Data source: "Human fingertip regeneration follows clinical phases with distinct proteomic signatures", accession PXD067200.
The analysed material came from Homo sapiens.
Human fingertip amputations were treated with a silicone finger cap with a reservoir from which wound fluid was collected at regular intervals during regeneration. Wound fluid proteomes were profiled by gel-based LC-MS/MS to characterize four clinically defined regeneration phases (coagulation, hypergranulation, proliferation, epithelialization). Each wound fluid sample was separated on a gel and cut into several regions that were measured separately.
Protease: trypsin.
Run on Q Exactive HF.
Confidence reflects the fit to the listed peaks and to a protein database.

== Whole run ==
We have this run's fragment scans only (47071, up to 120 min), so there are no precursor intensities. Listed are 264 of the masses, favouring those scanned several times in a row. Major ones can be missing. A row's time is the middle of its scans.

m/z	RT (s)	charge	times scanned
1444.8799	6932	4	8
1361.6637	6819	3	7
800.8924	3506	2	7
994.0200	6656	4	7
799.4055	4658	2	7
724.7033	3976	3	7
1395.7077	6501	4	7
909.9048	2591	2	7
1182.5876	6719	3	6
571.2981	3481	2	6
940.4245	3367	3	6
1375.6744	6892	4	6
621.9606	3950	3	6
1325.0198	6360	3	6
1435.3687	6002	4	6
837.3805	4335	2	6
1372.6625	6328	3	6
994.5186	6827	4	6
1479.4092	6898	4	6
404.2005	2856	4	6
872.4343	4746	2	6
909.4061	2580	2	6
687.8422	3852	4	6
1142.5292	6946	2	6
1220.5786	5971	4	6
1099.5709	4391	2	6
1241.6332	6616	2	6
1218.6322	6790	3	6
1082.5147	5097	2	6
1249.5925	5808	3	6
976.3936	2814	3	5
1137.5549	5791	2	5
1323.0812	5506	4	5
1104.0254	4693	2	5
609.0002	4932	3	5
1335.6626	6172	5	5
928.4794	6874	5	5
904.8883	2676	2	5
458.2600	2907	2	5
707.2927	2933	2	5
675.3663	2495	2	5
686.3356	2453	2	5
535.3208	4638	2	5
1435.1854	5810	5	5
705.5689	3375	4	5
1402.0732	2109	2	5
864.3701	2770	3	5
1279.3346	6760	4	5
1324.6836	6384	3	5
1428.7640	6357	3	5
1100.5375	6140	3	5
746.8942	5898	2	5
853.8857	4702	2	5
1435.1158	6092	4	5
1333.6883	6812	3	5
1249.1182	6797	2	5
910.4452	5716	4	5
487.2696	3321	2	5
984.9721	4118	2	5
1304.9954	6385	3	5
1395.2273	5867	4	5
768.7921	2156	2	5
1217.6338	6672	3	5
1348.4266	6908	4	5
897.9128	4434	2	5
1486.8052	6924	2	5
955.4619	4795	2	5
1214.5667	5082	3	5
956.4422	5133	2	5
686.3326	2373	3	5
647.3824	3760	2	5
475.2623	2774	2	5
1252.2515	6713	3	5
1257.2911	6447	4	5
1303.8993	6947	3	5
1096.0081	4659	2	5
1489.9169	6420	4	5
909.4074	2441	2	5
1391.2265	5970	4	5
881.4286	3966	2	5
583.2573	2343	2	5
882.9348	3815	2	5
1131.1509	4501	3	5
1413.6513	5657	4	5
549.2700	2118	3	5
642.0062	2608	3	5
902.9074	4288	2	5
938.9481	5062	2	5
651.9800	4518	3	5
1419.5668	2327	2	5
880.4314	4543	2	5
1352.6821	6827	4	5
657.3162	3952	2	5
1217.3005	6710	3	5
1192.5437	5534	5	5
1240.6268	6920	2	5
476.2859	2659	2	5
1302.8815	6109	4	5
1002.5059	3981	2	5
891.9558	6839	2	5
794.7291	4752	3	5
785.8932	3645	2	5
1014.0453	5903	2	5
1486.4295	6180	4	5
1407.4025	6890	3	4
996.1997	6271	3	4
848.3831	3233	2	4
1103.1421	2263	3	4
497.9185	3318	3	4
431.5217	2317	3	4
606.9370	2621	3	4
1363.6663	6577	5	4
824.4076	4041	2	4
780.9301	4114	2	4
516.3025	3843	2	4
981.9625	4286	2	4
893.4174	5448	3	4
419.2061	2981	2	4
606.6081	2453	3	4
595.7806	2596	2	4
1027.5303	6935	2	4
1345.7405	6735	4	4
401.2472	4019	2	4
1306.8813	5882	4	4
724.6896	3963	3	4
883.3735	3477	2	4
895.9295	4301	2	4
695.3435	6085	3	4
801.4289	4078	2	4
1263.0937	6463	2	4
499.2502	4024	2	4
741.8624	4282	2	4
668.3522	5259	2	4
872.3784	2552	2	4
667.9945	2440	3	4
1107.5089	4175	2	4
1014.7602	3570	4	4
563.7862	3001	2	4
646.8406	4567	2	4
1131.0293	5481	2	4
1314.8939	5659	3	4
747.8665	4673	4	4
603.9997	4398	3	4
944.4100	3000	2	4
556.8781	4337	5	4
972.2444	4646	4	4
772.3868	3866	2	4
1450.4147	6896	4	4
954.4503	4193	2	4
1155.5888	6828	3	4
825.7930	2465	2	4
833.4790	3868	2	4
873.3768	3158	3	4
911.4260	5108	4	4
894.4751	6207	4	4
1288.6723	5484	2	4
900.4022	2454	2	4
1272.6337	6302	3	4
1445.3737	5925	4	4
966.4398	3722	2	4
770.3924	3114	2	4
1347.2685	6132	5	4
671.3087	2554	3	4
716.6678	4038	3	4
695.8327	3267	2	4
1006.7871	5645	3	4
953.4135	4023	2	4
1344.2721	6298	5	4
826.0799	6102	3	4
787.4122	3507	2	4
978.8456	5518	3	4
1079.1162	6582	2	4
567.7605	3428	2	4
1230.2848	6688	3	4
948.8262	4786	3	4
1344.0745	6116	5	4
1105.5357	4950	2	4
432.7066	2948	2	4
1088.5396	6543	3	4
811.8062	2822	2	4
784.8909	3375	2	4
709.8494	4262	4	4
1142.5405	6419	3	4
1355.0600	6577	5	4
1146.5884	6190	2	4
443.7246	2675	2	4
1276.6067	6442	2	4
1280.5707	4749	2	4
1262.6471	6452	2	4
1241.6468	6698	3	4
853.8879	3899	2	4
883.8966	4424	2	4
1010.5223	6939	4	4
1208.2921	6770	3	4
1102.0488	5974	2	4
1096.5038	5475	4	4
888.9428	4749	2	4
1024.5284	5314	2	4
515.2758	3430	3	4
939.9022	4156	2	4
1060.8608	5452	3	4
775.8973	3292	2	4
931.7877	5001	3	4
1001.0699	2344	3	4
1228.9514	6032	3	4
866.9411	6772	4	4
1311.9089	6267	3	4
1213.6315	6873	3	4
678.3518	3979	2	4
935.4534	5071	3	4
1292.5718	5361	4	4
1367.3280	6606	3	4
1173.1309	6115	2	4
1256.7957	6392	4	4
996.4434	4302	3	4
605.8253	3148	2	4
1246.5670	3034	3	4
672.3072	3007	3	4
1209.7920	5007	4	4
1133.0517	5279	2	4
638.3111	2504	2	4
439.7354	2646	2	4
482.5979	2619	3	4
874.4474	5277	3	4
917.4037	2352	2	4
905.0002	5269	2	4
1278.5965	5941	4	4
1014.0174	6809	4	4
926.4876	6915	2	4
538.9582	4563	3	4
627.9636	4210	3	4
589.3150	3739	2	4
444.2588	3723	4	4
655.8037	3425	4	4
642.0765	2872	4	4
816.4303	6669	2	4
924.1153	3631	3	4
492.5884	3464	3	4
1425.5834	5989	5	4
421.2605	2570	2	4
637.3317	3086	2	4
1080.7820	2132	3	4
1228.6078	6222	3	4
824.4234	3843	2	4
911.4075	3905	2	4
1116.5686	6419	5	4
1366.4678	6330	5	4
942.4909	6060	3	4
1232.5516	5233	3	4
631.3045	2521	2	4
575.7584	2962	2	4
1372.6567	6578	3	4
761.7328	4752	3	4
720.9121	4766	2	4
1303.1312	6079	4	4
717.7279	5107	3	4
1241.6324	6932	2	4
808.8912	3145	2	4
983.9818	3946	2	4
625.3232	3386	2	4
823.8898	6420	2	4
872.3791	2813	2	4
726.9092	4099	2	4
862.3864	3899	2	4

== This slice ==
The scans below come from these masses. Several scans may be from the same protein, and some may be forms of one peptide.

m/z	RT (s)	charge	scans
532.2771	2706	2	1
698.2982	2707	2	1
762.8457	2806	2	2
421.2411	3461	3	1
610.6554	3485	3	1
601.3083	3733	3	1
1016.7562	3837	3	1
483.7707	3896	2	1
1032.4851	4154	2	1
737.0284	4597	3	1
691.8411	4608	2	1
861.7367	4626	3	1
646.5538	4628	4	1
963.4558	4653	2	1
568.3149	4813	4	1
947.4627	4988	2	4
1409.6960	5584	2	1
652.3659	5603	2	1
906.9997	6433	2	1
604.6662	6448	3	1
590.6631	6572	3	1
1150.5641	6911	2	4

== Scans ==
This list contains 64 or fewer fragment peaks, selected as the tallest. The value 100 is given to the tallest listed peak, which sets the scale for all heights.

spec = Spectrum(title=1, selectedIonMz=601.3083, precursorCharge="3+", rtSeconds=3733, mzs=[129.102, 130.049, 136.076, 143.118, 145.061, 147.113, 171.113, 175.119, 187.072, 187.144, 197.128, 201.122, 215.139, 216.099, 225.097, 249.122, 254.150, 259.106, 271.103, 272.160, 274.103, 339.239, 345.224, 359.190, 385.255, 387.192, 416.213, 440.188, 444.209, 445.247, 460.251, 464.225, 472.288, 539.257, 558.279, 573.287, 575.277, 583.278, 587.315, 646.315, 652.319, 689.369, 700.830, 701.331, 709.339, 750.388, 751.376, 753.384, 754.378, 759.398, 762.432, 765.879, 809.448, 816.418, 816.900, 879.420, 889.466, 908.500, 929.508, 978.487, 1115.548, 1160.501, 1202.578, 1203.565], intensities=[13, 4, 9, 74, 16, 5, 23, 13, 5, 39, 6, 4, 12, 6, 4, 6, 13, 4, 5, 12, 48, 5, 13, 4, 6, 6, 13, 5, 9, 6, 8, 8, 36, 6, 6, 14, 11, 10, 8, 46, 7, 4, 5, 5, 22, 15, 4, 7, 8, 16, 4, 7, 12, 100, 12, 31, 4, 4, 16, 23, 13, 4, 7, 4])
Peak labels: nothing assigned
Call: no peptide assigned

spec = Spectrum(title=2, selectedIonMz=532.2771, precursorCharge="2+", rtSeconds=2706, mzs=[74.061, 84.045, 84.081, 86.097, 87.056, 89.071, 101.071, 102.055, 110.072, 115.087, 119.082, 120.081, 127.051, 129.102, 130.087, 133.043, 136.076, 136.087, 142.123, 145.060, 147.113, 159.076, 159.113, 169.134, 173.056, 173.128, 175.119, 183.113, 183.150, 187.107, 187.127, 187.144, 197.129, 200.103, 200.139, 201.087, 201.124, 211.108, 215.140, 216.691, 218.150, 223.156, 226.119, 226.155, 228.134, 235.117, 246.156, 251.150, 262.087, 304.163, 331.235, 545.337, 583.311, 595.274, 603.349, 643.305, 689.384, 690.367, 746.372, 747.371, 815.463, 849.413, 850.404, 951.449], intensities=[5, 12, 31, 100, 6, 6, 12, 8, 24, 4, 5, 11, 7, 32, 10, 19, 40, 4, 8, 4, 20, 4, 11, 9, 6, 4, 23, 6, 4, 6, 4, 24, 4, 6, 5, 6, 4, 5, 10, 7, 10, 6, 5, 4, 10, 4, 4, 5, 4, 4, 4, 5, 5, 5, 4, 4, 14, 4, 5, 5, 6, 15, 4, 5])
Peak labels: y1 147.113 | y2 218.150 | y3 331.235 | y5 545.337 | y7 689.384 | y8 849.413 | b2 215.140 | y1-H2O 129.102 | y1-NH3 130.087 | y2-H2O 200.139 | y2-NH3 201.124 | b2-H2O 197.129 | a2 187.144 | T immonium 74.061 | K-NH3 immonium 84.081 | L/I immonium 86.097 | C(cam) immonium 133.043
Call: ITC[Carbamidomethyl]SGDVLAK
Probability correct: 99%

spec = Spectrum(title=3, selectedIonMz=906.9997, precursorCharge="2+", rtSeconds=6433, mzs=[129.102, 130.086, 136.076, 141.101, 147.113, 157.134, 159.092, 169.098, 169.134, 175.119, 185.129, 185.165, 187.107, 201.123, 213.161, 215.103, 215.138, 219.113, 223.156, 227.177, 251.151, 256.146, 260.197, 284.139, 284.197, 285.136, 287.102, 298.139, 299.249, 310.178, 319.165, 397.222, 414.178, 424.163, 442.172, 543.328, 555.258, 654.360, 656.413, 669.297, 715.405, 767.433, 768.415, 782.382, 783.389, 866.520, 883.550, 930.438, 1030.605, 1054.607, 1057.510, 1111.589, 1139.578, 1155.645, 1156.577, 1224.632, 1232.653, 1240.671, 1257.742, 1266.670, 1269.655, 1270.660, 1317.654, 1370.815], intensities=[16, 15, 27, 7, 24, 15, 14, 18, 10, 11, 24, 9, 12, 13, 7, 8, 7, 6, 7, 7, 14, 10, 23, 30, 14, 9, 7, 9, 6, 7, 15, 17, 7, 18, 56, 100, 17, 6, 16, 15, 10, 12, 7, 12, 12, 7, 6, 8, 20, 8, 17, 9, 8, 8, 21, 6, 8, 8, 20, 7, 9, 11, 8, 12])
Peak labels: y1 147.113 | y2 260.197 | y4 543.328 | y5 656.413 | y7 883.550 | y8 1030.605 | y10 1257.742 | y11 1370.815 | b6 783.389 | b7 930.438 | b10 1270.660 | y1-H2O 129.102 | y1-NH3 130.086 | y7-NH3 866.520 | b9-H2O 1139.578 | int. LPW 397.222 | W immonium 159.092
Call: [Carbamyl]-DFHINLFQVLPWLK
Probability correct: 80%

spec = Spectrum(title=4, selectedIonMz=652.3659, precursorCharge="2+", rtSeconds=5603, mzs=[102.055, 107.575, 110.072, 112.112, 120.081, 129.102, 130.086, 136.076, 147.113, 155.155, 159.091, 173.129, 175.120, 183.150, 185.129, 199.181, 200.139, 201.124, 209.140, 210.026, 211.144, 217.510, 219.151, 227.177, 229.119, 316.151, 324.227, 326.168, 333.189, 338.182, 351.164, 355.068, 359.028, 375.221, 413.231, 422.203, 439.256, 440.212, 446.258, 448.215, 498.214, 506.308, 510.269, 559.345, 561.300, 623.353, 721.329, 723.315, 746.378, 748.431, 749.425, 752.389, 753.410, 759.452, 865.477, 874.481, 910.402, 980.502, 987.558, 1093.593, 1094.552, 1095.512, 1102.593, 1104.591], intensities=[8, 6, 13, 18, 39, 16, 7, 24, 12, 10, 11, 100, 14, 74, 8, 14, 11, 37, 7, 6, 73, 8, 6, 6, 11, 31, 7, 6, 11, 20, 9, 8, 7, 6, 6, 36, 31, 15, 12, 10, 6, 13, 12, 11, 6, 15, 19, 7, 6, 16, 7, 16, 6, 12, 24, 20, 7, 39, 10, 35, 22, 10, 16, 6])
Peak labels: y1 175.120 | y2 338.182 | y4 510.269 | y5 623.353 | y6 752.389 | y7 865.477 | y8 980.502 | y9 1093.593 | b2 211.144 | b3 324.227 | b4 439.256 | y3-NH3 422.203 | a1 112.112 | a2 183.150 | int. AL 185.129 | int. LD-CO 201.124 | int. LD 229.119 | E immonium 102.055 | Y immonium 136.076
Call: [Delta:H(2)C(2)]-LALDLEIATYR
Probability correct: 80%
Alternative assignments: [Delta:H(2)C(2)]-LALDIEIATYR - 5%

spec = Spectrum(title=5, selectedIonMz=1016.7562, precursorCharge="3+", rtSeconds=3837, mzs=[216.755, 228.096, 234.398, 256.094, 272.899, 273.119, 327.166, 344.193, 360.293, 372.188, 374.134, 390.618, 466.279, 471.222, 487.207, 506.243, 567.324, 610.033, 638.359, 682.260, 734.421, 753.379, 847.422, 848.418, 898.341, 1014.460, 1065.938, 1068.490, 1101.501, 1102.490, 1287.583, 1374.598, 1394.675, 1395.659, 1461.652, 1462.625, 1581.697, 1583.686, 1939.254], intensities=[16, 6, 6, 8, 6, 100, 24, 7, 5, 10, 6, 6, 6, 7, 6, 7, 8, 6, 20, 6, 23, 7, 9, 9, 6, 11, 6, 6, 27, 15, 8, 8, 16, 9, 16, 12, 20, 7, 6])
Peak labels: nothing assigned
Call: none found

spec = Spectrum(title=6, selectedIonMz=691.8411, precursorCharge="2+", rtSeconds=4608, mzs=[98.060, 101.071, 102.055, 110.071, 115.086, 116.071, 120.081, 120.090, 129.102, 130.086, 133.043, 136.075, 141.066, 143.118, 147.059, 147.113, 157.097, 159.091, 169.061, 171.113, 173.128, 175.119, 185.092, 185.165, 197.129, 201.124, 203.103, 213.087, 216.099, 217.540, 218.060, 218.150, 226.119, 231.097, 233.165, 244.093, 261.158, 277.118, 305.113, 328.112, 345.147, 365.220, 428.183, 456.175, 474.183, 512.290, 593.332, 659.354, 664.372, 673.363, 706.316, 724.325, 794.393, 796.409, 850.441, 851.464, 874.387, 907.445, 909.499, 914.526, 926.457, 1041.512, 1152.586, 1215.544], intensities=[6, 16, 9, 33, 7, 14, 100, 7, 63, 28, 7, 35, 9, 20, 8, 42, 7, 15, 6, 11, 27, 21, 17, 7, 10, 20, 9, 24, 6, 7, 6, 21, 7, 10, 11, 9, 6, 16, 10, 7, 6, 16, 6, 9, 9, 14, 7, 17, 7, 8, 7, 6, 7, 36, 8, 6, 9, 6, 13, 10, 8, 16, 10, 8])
Peak labels: y1 147.113 | y2 218.150 | y3 365.220 | y4 512.290 | y5 659.354 | y6 796.409 | y7 909.499 | y9 1152.586 | b2 231.097 | b4 474.183 | b6 724.325 | y1-H2O 129.102 | y1-NH3 130.086 | y2-NH3 201.124 | b2-H2O 213.087 | b3-H2O 328.112 | b4-H2O 456.175 | b6-H2O 706.316 | a1 116.071 | a2 203.103 | int. DQ-CO 216.099 | int. DQ 244.093 | Q immonium 101.071 | H immonium 110.071 | F immonium 120.081
Call: [Acetyl]-TSDQIHFFFAK
Probability correct: 85%

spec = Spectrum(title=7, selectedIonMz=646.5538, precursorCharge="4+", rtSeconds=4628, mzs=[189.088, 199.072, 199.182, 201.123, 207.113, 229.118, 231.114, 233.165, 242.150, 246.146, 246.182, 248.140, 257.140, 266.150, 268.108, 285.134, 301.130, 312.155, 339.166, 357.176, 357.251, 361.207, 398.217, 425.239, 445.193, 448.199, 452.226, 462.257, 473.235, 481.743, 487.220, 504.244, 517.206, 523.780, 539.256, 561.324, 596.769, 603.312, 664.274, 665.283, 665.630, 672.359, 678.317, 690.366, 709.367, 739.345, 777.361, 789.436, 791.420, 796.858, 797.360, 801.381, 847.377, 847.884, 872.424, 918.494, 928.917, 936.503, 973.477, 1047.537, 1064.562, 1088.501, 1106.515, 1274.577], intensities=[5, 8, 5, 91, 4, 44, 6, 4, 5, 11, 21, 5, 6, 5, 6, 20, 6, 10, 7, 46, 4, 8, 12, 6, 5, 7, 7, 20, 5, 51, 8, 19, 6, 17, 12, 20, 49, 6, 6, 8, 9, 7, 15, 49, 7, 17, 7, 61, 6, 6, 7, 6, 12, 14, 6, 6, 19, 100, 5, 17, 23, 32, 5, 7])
Peak labels: y3 452.226 | y5 678.317 | y7 2+ 481.743 | y8 2+ 539.256 | y9 2+ 596.769 | y11 2+ 739.345 | y12 2+ 796.858 | y13 2+ 847.377 | y14 2+ 928.917 | b9 1106.515 | y7-NH3 2+ 473.235 | b2-H2O 199.072 | b3-H2O 312.155 | b4-H2O 425.239 | b6-H2O 709.367 | b7-H2O 872.424 | b8-H2O 973.477 | b9-H2O 1088.501 | b10-H2O 1274.577 | a2 189.088 | int. LFH 398.217 | int. FHY 448.199 | int. HYTD 517.206 | y12 2+ isotope 797.360 | y13 2+ isotope 847.884
Call: ESILFHYTDWVDDQRPENYR
Probability correct: 90%
Probable second peptide in the scan: DLQFVEVTDVK, charge 2, m/z 646.84; its peaks: b2 229.118 | y2 246.182 | b3 357.176 | y3 361.207 | y4 462.257 | b4 504.244 | y5 561.324 | b5 603.312 | y6 690.366 | y7 789.436 | y8 936.503 | y9 1064.562

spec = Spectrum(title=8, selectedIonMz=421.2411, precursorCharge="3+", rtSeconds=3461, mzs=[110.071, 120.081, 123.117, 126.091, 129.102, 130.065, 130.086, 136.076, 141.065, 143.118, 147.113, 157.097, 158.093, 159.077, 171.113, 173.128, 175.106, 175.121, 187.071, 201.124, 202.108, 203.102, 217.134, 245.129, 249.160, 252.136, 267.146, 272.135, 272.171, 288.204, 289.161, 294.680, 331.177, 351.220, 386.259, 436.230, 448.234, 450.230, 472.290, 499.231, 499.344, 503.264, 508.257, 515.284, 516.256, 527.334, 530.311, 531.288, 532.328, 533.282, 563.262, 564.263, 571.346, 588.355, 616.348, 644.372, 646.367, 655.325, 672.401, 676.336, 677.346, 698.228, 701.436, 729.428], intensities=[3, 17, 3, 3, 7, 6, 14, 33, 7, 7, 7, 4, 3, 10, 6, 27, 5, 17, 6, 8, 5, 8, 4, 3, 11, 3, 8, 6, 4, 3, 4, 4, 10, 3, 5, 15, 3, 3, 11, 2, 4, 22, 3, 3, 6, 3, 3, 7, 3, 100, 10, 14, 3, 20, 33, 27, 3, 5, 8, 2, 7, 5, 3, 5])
Peak labels: y1 175.121 | y3 2+ 203.102 | y4 533.282 | y4 2+ 267.146 | y5 646.367 | y9 2+ 530.311 | b6 616.348 | b7 729.428 | y1-NH3 158.093 | y4-H2O 515.284 | y4-NH3 516.256 | a6 588.355 | a7 701.436
Call: AMTIAKLKT[Dehydrated]M[Oxidation]R
Probability correct: 35%

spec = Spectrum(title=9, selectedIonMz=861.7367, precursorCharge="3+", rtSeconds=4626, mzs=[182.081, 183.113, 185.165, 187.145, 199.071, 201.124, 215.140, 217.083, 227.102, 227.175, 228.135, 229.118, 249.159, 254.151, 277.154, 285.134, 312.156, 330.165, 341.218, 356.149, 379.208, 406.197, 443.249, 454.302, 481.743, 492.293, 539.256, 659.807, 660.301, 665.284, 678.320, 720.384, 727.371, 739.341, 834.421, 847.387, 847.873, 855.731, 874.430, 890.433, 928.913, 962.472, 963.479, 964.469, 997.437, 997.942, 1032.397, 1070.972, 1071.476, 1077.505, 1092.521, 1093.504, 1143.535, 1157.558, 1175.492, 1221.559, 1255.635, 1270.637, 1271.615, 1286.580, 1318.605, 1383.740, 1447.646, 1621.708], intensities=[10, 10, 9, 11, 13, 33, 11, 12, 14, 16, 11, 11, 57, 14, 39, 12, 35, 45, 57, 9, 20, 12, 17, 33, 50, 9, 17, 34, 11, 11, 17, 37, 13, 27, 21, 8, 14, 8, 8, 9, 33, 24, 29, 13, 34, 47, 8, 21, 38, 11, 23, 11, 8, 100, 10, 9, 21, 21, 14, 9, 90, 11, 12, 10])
Same neutral mass as scan 7, at another charge and at about the same time. Shared peaks include scan 7's y5, y7 2+, y8 2+, y11 2+, y13 2+ and y14 2+.
Peak labels: y5 678.320 | y6 834.421 | y7 962.472 | y7 2+ 481.743 | y8 1077.505 | y8 2+ 539.256 | y11 2+ 739.341 | y13 2+ 847.387 | y14 2+ 928.913 | y15 2+ 997.437 | y16 2+ 1070.972 | b2 217.083 | b3 330.165 | b4 443.249 | b6 727.371 | b7 890.433 | b13 1621.708 | y5-H2O 660.301 | y9-NH3 1175.492 | b2-H2O 199.071 | b3-H2O 312.156 | parent-H2O 3+ 855.731 | y7 isotope 963.479 | y15 2+ isotope 997.942 | y16 2+ isotope 1071.476
Call: ESILFHYTDWVDDQRPENYR
Probability correct: 99%
Probable second peptide in the scan: IVQILPWEQNEQVK, charge 2, m/z 862.47; its peaks: b3 341.218 | b4 454.302 | y7 874.430 | y9 1157.558 | y10 1270.637

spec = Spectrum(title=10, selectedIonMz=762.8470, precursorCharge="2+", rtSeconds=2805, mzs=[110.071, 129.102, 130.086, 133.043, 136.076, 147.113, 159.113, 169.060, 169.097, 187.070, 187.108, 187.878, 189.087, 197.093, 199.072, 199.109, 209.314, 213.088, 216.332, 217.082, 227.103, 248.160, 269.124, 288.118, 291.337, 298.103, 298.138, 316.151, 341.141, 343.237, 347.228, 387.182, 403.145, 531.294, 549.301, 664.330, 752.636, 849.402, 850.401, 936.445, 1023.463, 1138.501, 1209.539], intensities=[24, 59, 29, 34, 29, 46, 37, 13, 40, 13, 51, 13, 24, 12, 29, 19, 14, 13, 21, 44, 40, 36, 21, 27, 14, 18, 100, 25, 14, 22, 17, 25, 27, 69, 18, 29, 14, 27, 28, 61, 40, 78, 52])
Peak labels: y1 147.113 | y2 248.160 | y3 347.228 | y4 549.301 | y5 664.330 | y7 849.402 | y8 936.445 | y9 1023.463 | y10 1138.501 | y11 1209.539 | b2 187.108 | b3 316.151 | b4 387.182 | y1-H2O 129.102 | y1-NH3 130.086 | y4-H2O 531.294 | b2-H2O 169.097 | b3-H2O 298.138 | a2 159.113 | int. AD 187.070 | int. SE-CO 189.087 | int. SE-H2O 199.072 | int. SE 217.082 | int. SEA 288.118 | int. SEAD 403.145 | y7 isotope 850.401
Call: VSEADSSNADW[Oxidation]VTK
Probability correct: 90%

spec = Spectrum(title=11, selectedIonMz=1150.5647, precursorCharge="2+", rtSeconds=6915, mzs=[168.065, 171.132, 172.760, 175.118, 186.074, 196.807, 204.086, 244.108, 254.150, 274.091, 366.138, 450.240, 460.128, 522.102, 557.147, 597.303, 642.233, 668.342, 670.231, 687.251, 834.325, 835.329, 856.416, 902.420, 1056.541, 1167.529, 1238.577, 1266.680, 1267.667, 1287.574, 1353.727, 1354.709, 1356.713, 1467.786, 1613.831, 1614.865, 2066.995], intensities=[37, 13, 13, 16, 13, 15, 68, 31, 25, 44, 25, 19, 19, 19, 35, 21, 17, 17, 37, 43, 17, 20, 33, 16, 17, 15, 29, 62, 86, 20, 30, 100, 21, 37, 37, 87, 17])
Peak labels: y4 450.240 | y5 597.303 | y6 668.342 | y8 856.416 | y10 1056.541 | y12 1266.680 | y13 1353.727 | y15 1613.831 | b4 460.128 | b6 687.251 | b7 834.325 | b5-NH3 557.147 | b6-NH3 670.231
Call: NDN[Deamidated]DNIFLSPLSISTAFAMTK
Probability correct: 60%
Alternative assignments: N[Deamidated]DNDNIFLSPLSISTAFAMTK - 35%

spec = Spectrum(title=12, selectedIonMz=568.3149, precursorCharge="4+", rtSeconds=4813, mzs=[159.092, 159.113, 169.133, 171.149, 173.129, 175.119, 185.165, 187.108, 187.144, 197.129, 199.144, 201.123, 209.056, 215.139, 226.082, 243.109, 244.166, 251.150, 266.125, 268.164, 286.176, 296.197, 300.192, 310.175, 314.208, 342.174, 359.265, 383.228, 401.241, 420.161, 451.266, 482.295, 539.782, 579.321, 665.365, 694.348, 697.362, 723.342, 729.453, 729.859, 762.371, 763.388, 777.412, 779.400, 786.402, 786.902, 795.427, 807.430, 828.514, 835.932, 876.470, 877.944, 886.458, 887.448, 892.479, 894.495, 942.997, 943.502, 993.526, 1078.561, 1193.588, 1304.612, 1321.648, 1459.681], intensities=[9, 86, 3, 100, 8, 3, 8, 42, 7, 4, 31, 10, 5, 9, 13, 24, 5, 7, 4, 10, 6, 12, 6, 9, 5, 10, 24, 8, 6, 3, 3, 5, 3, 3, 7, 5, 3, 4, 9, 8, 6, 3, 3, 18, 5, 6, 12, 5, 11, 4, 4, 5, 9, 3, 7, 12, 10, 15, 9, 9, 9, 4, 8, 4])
Peak labels: y1 175.119 | y7 876.470 | b2 201.123 | b3 314.208 | b4 401.241 | b17 2+ 892.479 | b18 2+ 942.997 | y14-H2O 2+ 777.412 | b3-H2O 296.197 | b4-H2O 383.228 | b10-NH3 993.526 | a2 173.129 | b18 2+ isotope 943.502
Call: LSLSLSPSPQTGKPSM[Oxidation]RTPLR isolated at M+1
Probability correct: 75%

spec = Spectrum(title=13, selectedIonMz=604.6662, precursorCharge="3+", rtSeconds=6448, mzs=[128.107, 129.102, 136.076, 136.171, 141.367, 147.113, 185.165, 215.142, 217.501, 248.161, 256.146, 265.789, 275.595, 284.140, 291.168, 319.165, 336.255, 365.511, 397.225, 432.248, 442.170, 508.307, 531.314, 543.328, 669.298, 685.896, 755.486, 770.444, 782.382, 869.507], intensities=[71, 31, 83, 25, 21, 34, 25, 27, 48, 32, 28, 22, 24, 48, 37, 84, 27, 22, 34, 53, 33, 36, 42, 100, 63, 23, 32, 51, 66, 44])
Peak labels: y1 147.113 | y4 543.328 | y6 755.486 | b3 442.170 | b5 669.298 | b6 782.382 | y1-H2O 129.102 | int. LPW 397.225
Call: [Acetyl]-DFHINLFQVLPWLK
Probability correct: 35%

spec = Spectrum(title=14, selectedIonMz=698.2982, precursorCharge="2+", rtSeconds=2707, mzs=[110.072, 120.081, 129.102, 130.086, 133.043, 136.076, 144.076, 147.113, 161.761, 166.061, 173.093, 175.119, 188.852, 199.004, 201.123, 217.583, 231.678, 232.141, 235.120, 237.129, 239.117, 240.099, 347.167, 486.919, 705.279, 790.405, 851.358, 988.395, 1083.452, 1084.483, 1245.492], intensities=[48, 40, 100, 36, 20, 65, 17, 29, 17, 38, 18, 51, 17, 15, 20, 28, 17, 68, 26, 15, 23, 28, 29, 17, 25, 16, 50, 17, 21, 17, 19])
Peak labels: nothing assigned
Call: unknown

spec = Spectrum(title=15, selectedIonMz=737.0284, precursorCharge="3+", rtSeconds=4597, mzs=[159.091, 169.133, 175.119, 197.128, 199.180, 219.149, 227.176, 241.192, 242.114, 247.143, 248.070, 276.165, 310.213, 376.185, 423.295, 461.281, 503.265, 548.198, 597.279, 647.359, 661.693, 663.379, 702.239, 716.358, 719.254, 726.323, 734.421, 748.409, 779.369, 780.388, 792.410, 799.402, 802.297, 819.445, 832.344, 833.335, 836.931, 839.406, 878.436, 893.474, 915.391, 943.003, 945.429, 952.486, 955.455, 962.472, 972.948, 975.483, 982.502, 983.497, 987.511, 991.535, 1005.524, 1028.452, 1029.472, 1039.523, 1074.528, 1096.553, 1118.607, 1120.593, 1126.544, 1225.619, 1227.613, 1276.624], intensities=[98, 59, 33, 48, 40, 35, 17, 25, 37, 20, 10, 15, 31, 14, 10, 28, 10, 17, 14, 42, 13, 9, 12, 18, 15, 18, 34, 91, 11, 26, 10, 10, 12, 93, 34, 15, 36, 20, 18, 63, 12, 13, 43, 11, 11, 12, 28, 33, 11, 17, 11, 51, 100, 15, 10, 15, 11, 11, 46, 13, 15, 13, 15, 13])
Peak labels: y1 175.119 | y2 276.165 | y16 2+ 975.483 | b3-H2O 242.114 | W immonium 159.091
Call: ASTPNGYDNGIIWATWK[Carboxymethyl]TR
Probability correct: 30%

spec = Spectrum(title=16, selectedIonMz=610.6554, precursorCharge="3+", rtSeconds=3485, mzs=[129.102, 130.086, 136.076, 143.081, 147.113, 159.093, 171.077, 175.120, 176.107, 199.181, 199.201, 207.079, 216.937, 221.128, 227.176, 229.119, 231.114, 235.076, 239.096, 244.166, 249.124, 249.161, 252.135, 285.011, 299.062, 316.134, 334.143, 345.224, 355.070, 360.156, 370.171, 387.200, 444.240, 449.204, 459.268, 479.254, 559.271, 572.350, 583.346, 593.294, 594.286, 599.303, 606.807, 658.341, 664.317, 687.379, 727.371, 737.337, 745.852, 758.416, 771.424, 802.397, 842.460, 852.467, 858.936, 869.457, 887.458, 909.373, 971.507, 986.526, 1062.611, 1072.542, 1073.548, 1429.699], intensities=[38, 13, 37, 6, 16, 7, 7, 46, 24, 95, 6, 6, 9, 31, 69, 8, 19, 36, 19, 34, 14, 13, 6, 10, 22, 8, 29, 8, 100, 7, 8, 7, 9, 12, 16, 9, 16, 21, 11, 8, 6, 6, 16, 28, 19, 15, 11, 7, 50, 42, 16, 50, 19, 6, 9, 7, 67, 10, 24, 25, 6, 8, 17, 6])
Peak labels: y1 175.120 | y3 345.224 | y4 459.268 | y5 572.350 | y6 687.379 | y7 758.416 | y8 887.458 | y9 986.526 | y10 1073.548 | b9 1072.542 | y11-NH3 2+ 594.286
Call: ELNLRMSVEADINGLR
Probability correct: 99%

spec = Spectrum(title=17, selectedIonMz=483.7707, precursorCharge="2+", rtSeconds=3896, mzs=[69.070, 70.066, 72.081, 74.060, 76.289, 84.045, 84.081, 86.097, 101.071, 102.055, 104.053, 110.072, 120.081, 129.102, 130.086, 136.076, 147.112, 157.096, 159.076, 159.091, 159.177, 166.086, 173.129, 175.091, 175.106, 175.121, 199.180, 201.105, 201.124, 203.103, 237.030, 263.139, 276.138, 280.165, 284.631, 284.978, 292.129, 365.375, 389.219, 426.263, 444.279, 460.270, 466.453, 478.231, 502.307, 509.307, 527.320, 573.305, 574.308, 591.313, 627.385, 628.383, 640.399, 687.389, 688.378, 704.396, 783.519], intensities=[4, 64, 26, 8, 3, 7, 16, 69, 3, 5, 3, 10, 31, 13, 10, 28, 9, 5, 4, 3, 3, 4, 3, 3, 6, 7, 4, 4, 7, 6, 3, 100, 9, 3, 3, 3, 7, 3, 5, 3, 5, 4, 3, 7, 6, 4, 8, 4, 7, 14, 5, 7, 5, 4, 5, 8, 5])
Peak labels: y1 166.086 | y2 263.139 | b2 203.103 | b4 478.231 | b5 591.313 | b6 704.396 | b5-CH4SO 527.320 | b5-H2O 573.305 | b6-CH4SO 640.399 | a1 74.060 | a2 175.106 | int. M[Oxidation]K 276.138 | int. M[Oxidation]KI 389.219 | int. M[Oxidation]KII 502.307 | P immonium 70.066 | K-NH3 immonium 84.081 | L/I immonium 86.097 | M immonium 104.053 | F immonium 120.081
Call: TTM[Oxidation]KIIPF
Probability correct: 98%

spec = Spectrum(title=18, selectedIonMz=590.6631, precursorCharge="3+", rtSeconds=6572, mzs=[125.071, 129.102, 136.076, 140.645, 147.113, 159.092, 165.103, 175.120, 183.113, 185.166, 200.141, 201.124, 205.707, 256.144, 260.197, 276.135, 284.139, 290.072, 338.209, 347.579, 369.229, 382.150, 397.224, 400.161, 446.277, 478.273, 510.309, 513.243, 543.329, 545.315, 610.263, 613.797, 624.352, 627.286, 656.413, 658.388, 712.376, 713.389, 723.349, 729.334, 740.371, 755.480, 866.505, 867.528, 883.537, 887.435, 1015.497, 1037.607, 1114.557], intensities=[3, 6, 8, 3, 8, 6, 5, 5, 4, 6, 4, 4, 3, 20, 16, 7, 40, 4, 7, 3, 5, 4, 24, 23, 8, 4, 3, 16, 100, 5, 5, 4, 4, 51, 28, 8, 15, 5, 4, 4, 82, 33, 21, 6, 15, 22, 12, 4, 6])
Peak labels: y1 147.113 | y2 260.197 | y3 446.277 | y4 543.329 | y5 656.413 | y6 755.480 | y7 883.537 | b3 400.161 | b4 513.243 | b5 627.286 | b6 740.371 | b7 887.435 | b8 1015.497 | b9 1114.557 | y1-H2O 129.102 | y7-NH3 866.505 | b3-H2O 382.150 | b5-NH3 610.263 | b6-NH3 723.349 | a6 712.376 | int. PW-CO 256.144 | int. FQ 276.135 | int. PW 284.139 | int. LPW 397.224 | int. HINL 478.273 | int. LPWL 510.309 | W immonium 159.092
Call: DFHINLFQVLPWLK
Probability correct: 99%

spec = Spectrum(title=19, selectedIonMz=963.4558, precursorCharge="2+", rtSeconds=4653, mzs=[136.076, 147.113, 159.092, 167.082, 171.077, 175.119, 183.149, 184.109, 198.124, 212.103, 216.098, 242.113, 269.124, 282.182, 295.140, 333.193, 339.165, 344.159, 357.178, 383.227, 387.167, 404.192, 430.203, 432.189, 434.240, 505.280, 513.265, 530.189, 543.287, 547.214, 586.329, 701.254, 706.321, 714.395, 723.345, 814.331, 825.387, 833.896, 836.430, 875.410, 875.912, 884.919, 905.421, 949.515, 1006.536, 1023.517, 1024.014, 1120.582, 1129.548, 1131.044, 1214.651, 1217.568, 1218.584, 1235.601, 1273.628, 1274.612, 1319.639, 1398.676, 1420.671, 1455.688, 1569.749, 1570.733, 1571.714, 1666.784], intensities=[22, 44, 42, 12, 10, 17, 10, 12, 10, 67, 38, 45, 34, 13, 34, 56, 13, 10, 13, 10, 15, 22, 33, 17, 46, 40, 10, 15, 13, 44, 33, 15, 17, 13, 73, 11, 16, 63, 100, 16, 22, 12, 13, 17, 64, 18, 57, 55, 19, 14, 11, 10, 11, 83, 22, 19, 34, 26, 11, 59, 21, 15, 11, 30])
Peak labels: y1 147.113 | y2 333.193 | y3 434.240 | y4 505.280 | y5 723.345 | y6 836.430 | y7 949.515 | y8 1006.536 | y9 1120.582 | y10 1235.601 | y11 1398.676 | y12 1455.688 | y13 1569.749 | y14 1666.784 | y14 2+ 833.896 | b4 357.178 | y5-NH3 706.321 | y10-NH3 1218.584 | y14-NH3 2+ 825.387 | y15-H2O 2+ 875.410 | y15-NH3 2+ 875.912 | b3-H2O 242.113 | b4-H2O 339.165 | int. PN-CO 184.109 | int. PN 212.103 | int. PNG 269.124 | int. PNGY 432.189 | int. PNGYD 547.214 | Y immonium 136.076 | W immonium 159.092
Call: ASTPNGYDNGIIW[Dioxidation]ATWK
Probability correct: 90%

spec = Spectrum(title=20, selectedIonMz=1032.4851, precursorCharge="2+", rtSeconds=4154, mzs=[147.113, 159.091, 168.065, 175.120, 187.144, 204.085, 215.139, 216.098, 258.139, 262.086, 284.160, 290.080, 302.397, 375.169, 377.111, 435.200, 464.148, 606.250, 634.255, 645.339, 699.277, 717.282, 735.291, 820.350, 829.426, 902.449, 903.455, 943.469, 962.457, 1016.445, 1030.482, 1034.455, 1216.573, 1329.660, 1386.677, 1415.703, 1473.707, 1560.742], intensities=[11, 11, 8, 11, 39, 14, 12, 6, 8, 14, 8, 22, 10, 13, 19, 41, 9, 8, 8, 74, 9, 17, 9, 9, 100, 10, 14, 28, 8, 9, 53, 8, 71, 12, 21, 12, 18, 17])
Peak labels: y1 147.113 | y3 435.200 | y5 645.339 | y7 829.426 | y8 943.469 | y9 1030.482 | y10 1216.573 | y11 1329.660 | y12 1386.677 | y13 1473.707 | y14 1560.742 | b2 215.139 | b3 375.169 | b7 735.291 | b9 1034.455 | b7-H2O 717.282 | b9-H2O 1016.445 | a2 187.144 | int. C[Carbamidomethyl]E-CO 262.086 | int. C[Carbamidomethyl]E 290.080 | int. C[Carbamidomethyl]ES 377.111 | W immonium 159.091
Call: TIC[Carbamidomethyl]ESSGIWSNPSPIC[Carbamidomethyl]QK
Probability correct: 99%

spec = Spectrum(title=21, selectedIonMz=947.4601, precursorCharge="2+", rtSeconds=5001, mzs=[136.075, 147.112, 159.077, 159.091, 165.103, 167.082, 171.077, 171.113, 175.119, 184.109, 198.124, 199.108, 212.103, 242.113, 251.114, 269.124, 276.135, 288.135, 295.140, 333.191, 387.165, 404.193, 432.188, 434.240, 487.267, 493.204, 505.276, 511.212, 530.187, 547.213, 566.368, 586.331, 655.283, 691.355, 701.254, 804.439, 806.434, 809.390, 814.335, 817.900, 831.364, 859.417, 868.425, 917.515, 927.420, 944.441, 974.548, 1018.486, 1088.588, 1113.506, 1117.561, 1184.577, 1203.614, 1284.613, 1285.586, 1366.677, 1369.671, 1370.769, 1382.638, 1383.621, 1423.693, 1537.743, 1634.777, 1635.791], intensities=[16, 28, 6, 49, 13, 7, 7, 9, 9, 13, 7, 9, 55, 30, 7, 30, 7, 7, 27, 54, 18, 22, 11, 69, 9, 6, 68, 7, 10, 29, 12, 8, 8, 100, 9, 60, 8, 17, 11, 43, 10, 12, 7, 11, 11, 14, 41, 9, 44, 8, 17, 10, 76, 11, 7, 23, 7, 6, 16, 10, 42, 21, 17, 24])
Against scan 19, the neutral mass is about 31.99 Da lighter. Shared peaks include that scan's y1, y2, y3 and y4. Moved by the same mass: scan 19's y5 to 691.355, y6 to 804.439, y7 to 917.515, y8 to 974.548, y9 to 1088.588.
Peak labels: y1 147.112 | y2 333.191 | y3 434.240 | y4 505.276 | y5 691.355 | y6 804.439 | y7 917.515 | y8 974.548 | y9 1088.588 | y10 1203.614 | y11 1366.677 | y12 1423.693 | y13 1537.743 | y14 2+ 817.900 | y15 2+ 868.425 | b2 159.077 | y4-H2O 487.267 | y14-NH3 2+ 809.390 | y15-H2O 2+ 859.417 | b3-H2O 242.113 | b6-NH3 511.212 | int. GI 171.113 | int. PN-CO 184.109 | int. TP 199.108 | int. PN 212.103 | int. PNG 269.124 | int. TW 288.135 | int. PNGY 432.188 | int. PNGYD 547.213 | Y immonium 136.075 | W immonium 159.091
Call: ASTPNGYDNGIIWATWK
Probability correct: 99%

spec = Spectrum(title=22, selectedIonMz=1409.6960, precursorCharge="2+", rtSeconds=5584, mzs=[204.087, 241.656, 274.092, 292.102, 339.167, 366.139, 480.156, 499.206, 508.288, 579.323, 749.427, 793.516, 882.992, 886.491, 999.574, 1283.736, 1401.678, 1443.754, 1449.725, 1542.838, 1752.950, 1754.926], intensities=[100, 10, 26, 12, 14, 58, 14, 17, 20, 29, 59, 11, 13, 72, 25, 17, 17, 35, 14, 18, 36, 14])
Peak labels: y4 508.288 | y5 579.323 | y7 749.427 | y8 886.491 | y9 999.574 | y12 1283.736 | y13 1443.754 | y14 1542.838 | y16 1752.950 | b4-NH3 339.167 | b5-NH3 499.206 | int. C[Carbamidomethyl]FGD 480.156
Call: QAGVC[Carbamidomethyl]FGDSGSPLVC[Carbamidomethyl]NGLIHGIASFVR
Probability correct: 90%

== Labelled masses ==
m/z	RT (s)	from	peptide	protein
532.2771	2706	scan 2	ITC[Carbamidomethyl]SGDVLAK	IGLV3-27
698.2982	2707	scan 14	unassigned	-
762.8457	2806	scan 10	VSEADSSNADW[Oxidation]VTK	CFB
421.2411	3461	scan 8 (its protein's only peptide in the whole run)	AMTIAKLKT[Dehydrated]M[Oxidation]R (only a guess)	DSP, if the peptide is right (rests on one peptide)
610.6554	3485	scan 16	ELNLRMSVEADINGLR	KRT14 (or a close relative)
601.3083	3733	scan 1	unassigned	-
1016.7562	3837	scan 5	unassigned	-
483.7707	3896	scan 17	TTM[Oxidation]KIIPF	FGG
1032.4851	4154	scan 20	TIC[Carbamidomethyl]ESSGIWSNPSPIC[Carbamidomethyl]QK	SELL
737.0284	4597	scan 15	ASTPNGYDNGIIWATWK[Carboxymethyl]TR (only a guess)	FGG, if the peptide is right
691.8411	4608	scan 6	[Acetyl]-TSDQIHFFFAK	SERPINC1
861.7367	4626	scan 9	ESILFHYTDWVDDQRPENYR	BCHE
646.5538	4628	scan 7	ESILFHYTDWVDDQRPENYR	BCHE
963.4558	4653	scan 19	ASTPNGYDNGIIW[Dioxidation]ATWK	FGG
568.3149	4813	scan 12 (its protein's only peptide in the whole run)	LSLSLSPSPQTGKPSM[Oxidation]RTPLR isolated at M+1 (uncertain)	SPAG5, if the peptide is right (rests on one peptide)
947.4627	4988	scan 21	ASTPNGYDNGIIWATWK	FGG
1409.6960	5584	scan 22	QAGVC[Carbamidomethyl]FGDSGSPLVC[Carbamidomethyl]NGLIHGIASFVR	ELANE
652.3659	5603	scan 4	[Delta:H(2)C(2)]-LALDLEIATYR (I or L uncertain)	KRT1 (or a close relative)
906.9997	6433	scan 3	[Carbamyl]-DFHINLFQVLPWLK (uncertain)	CFB, if the peptide is right
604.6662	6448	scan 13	[Acetyl]-DFHINLFQVLPWLK (only a guess)	CFB, if the peptide is right
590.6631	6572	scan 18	DFHINLFQVLPWLK	CFB
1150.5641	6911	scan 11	NDN[Deamidated]DNIFLSPLSISTAFAMTK (site uncertain)	SERPINC1

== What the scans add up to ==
- Scans 6 and 11: 2 peptides of Antithrombin-III (SERPINC1, P01008). These scans cover residues 103-123 and 147-157 of its 464 residues.
- Scans 10 and 18: 2 peptides of Complement factor B (CFB, P00751). These scans cover residues 324-337 and 740-753 of its 764 residues. Scans 3 and 13 may belong here too.
- Scans 17, 19 and 21: 2 peptides of Fibrinogen gamma chain (FGG, P02679). These scans cover residues 383-399 and 408-415 of its 453 residues. Scan 15 may belong here too.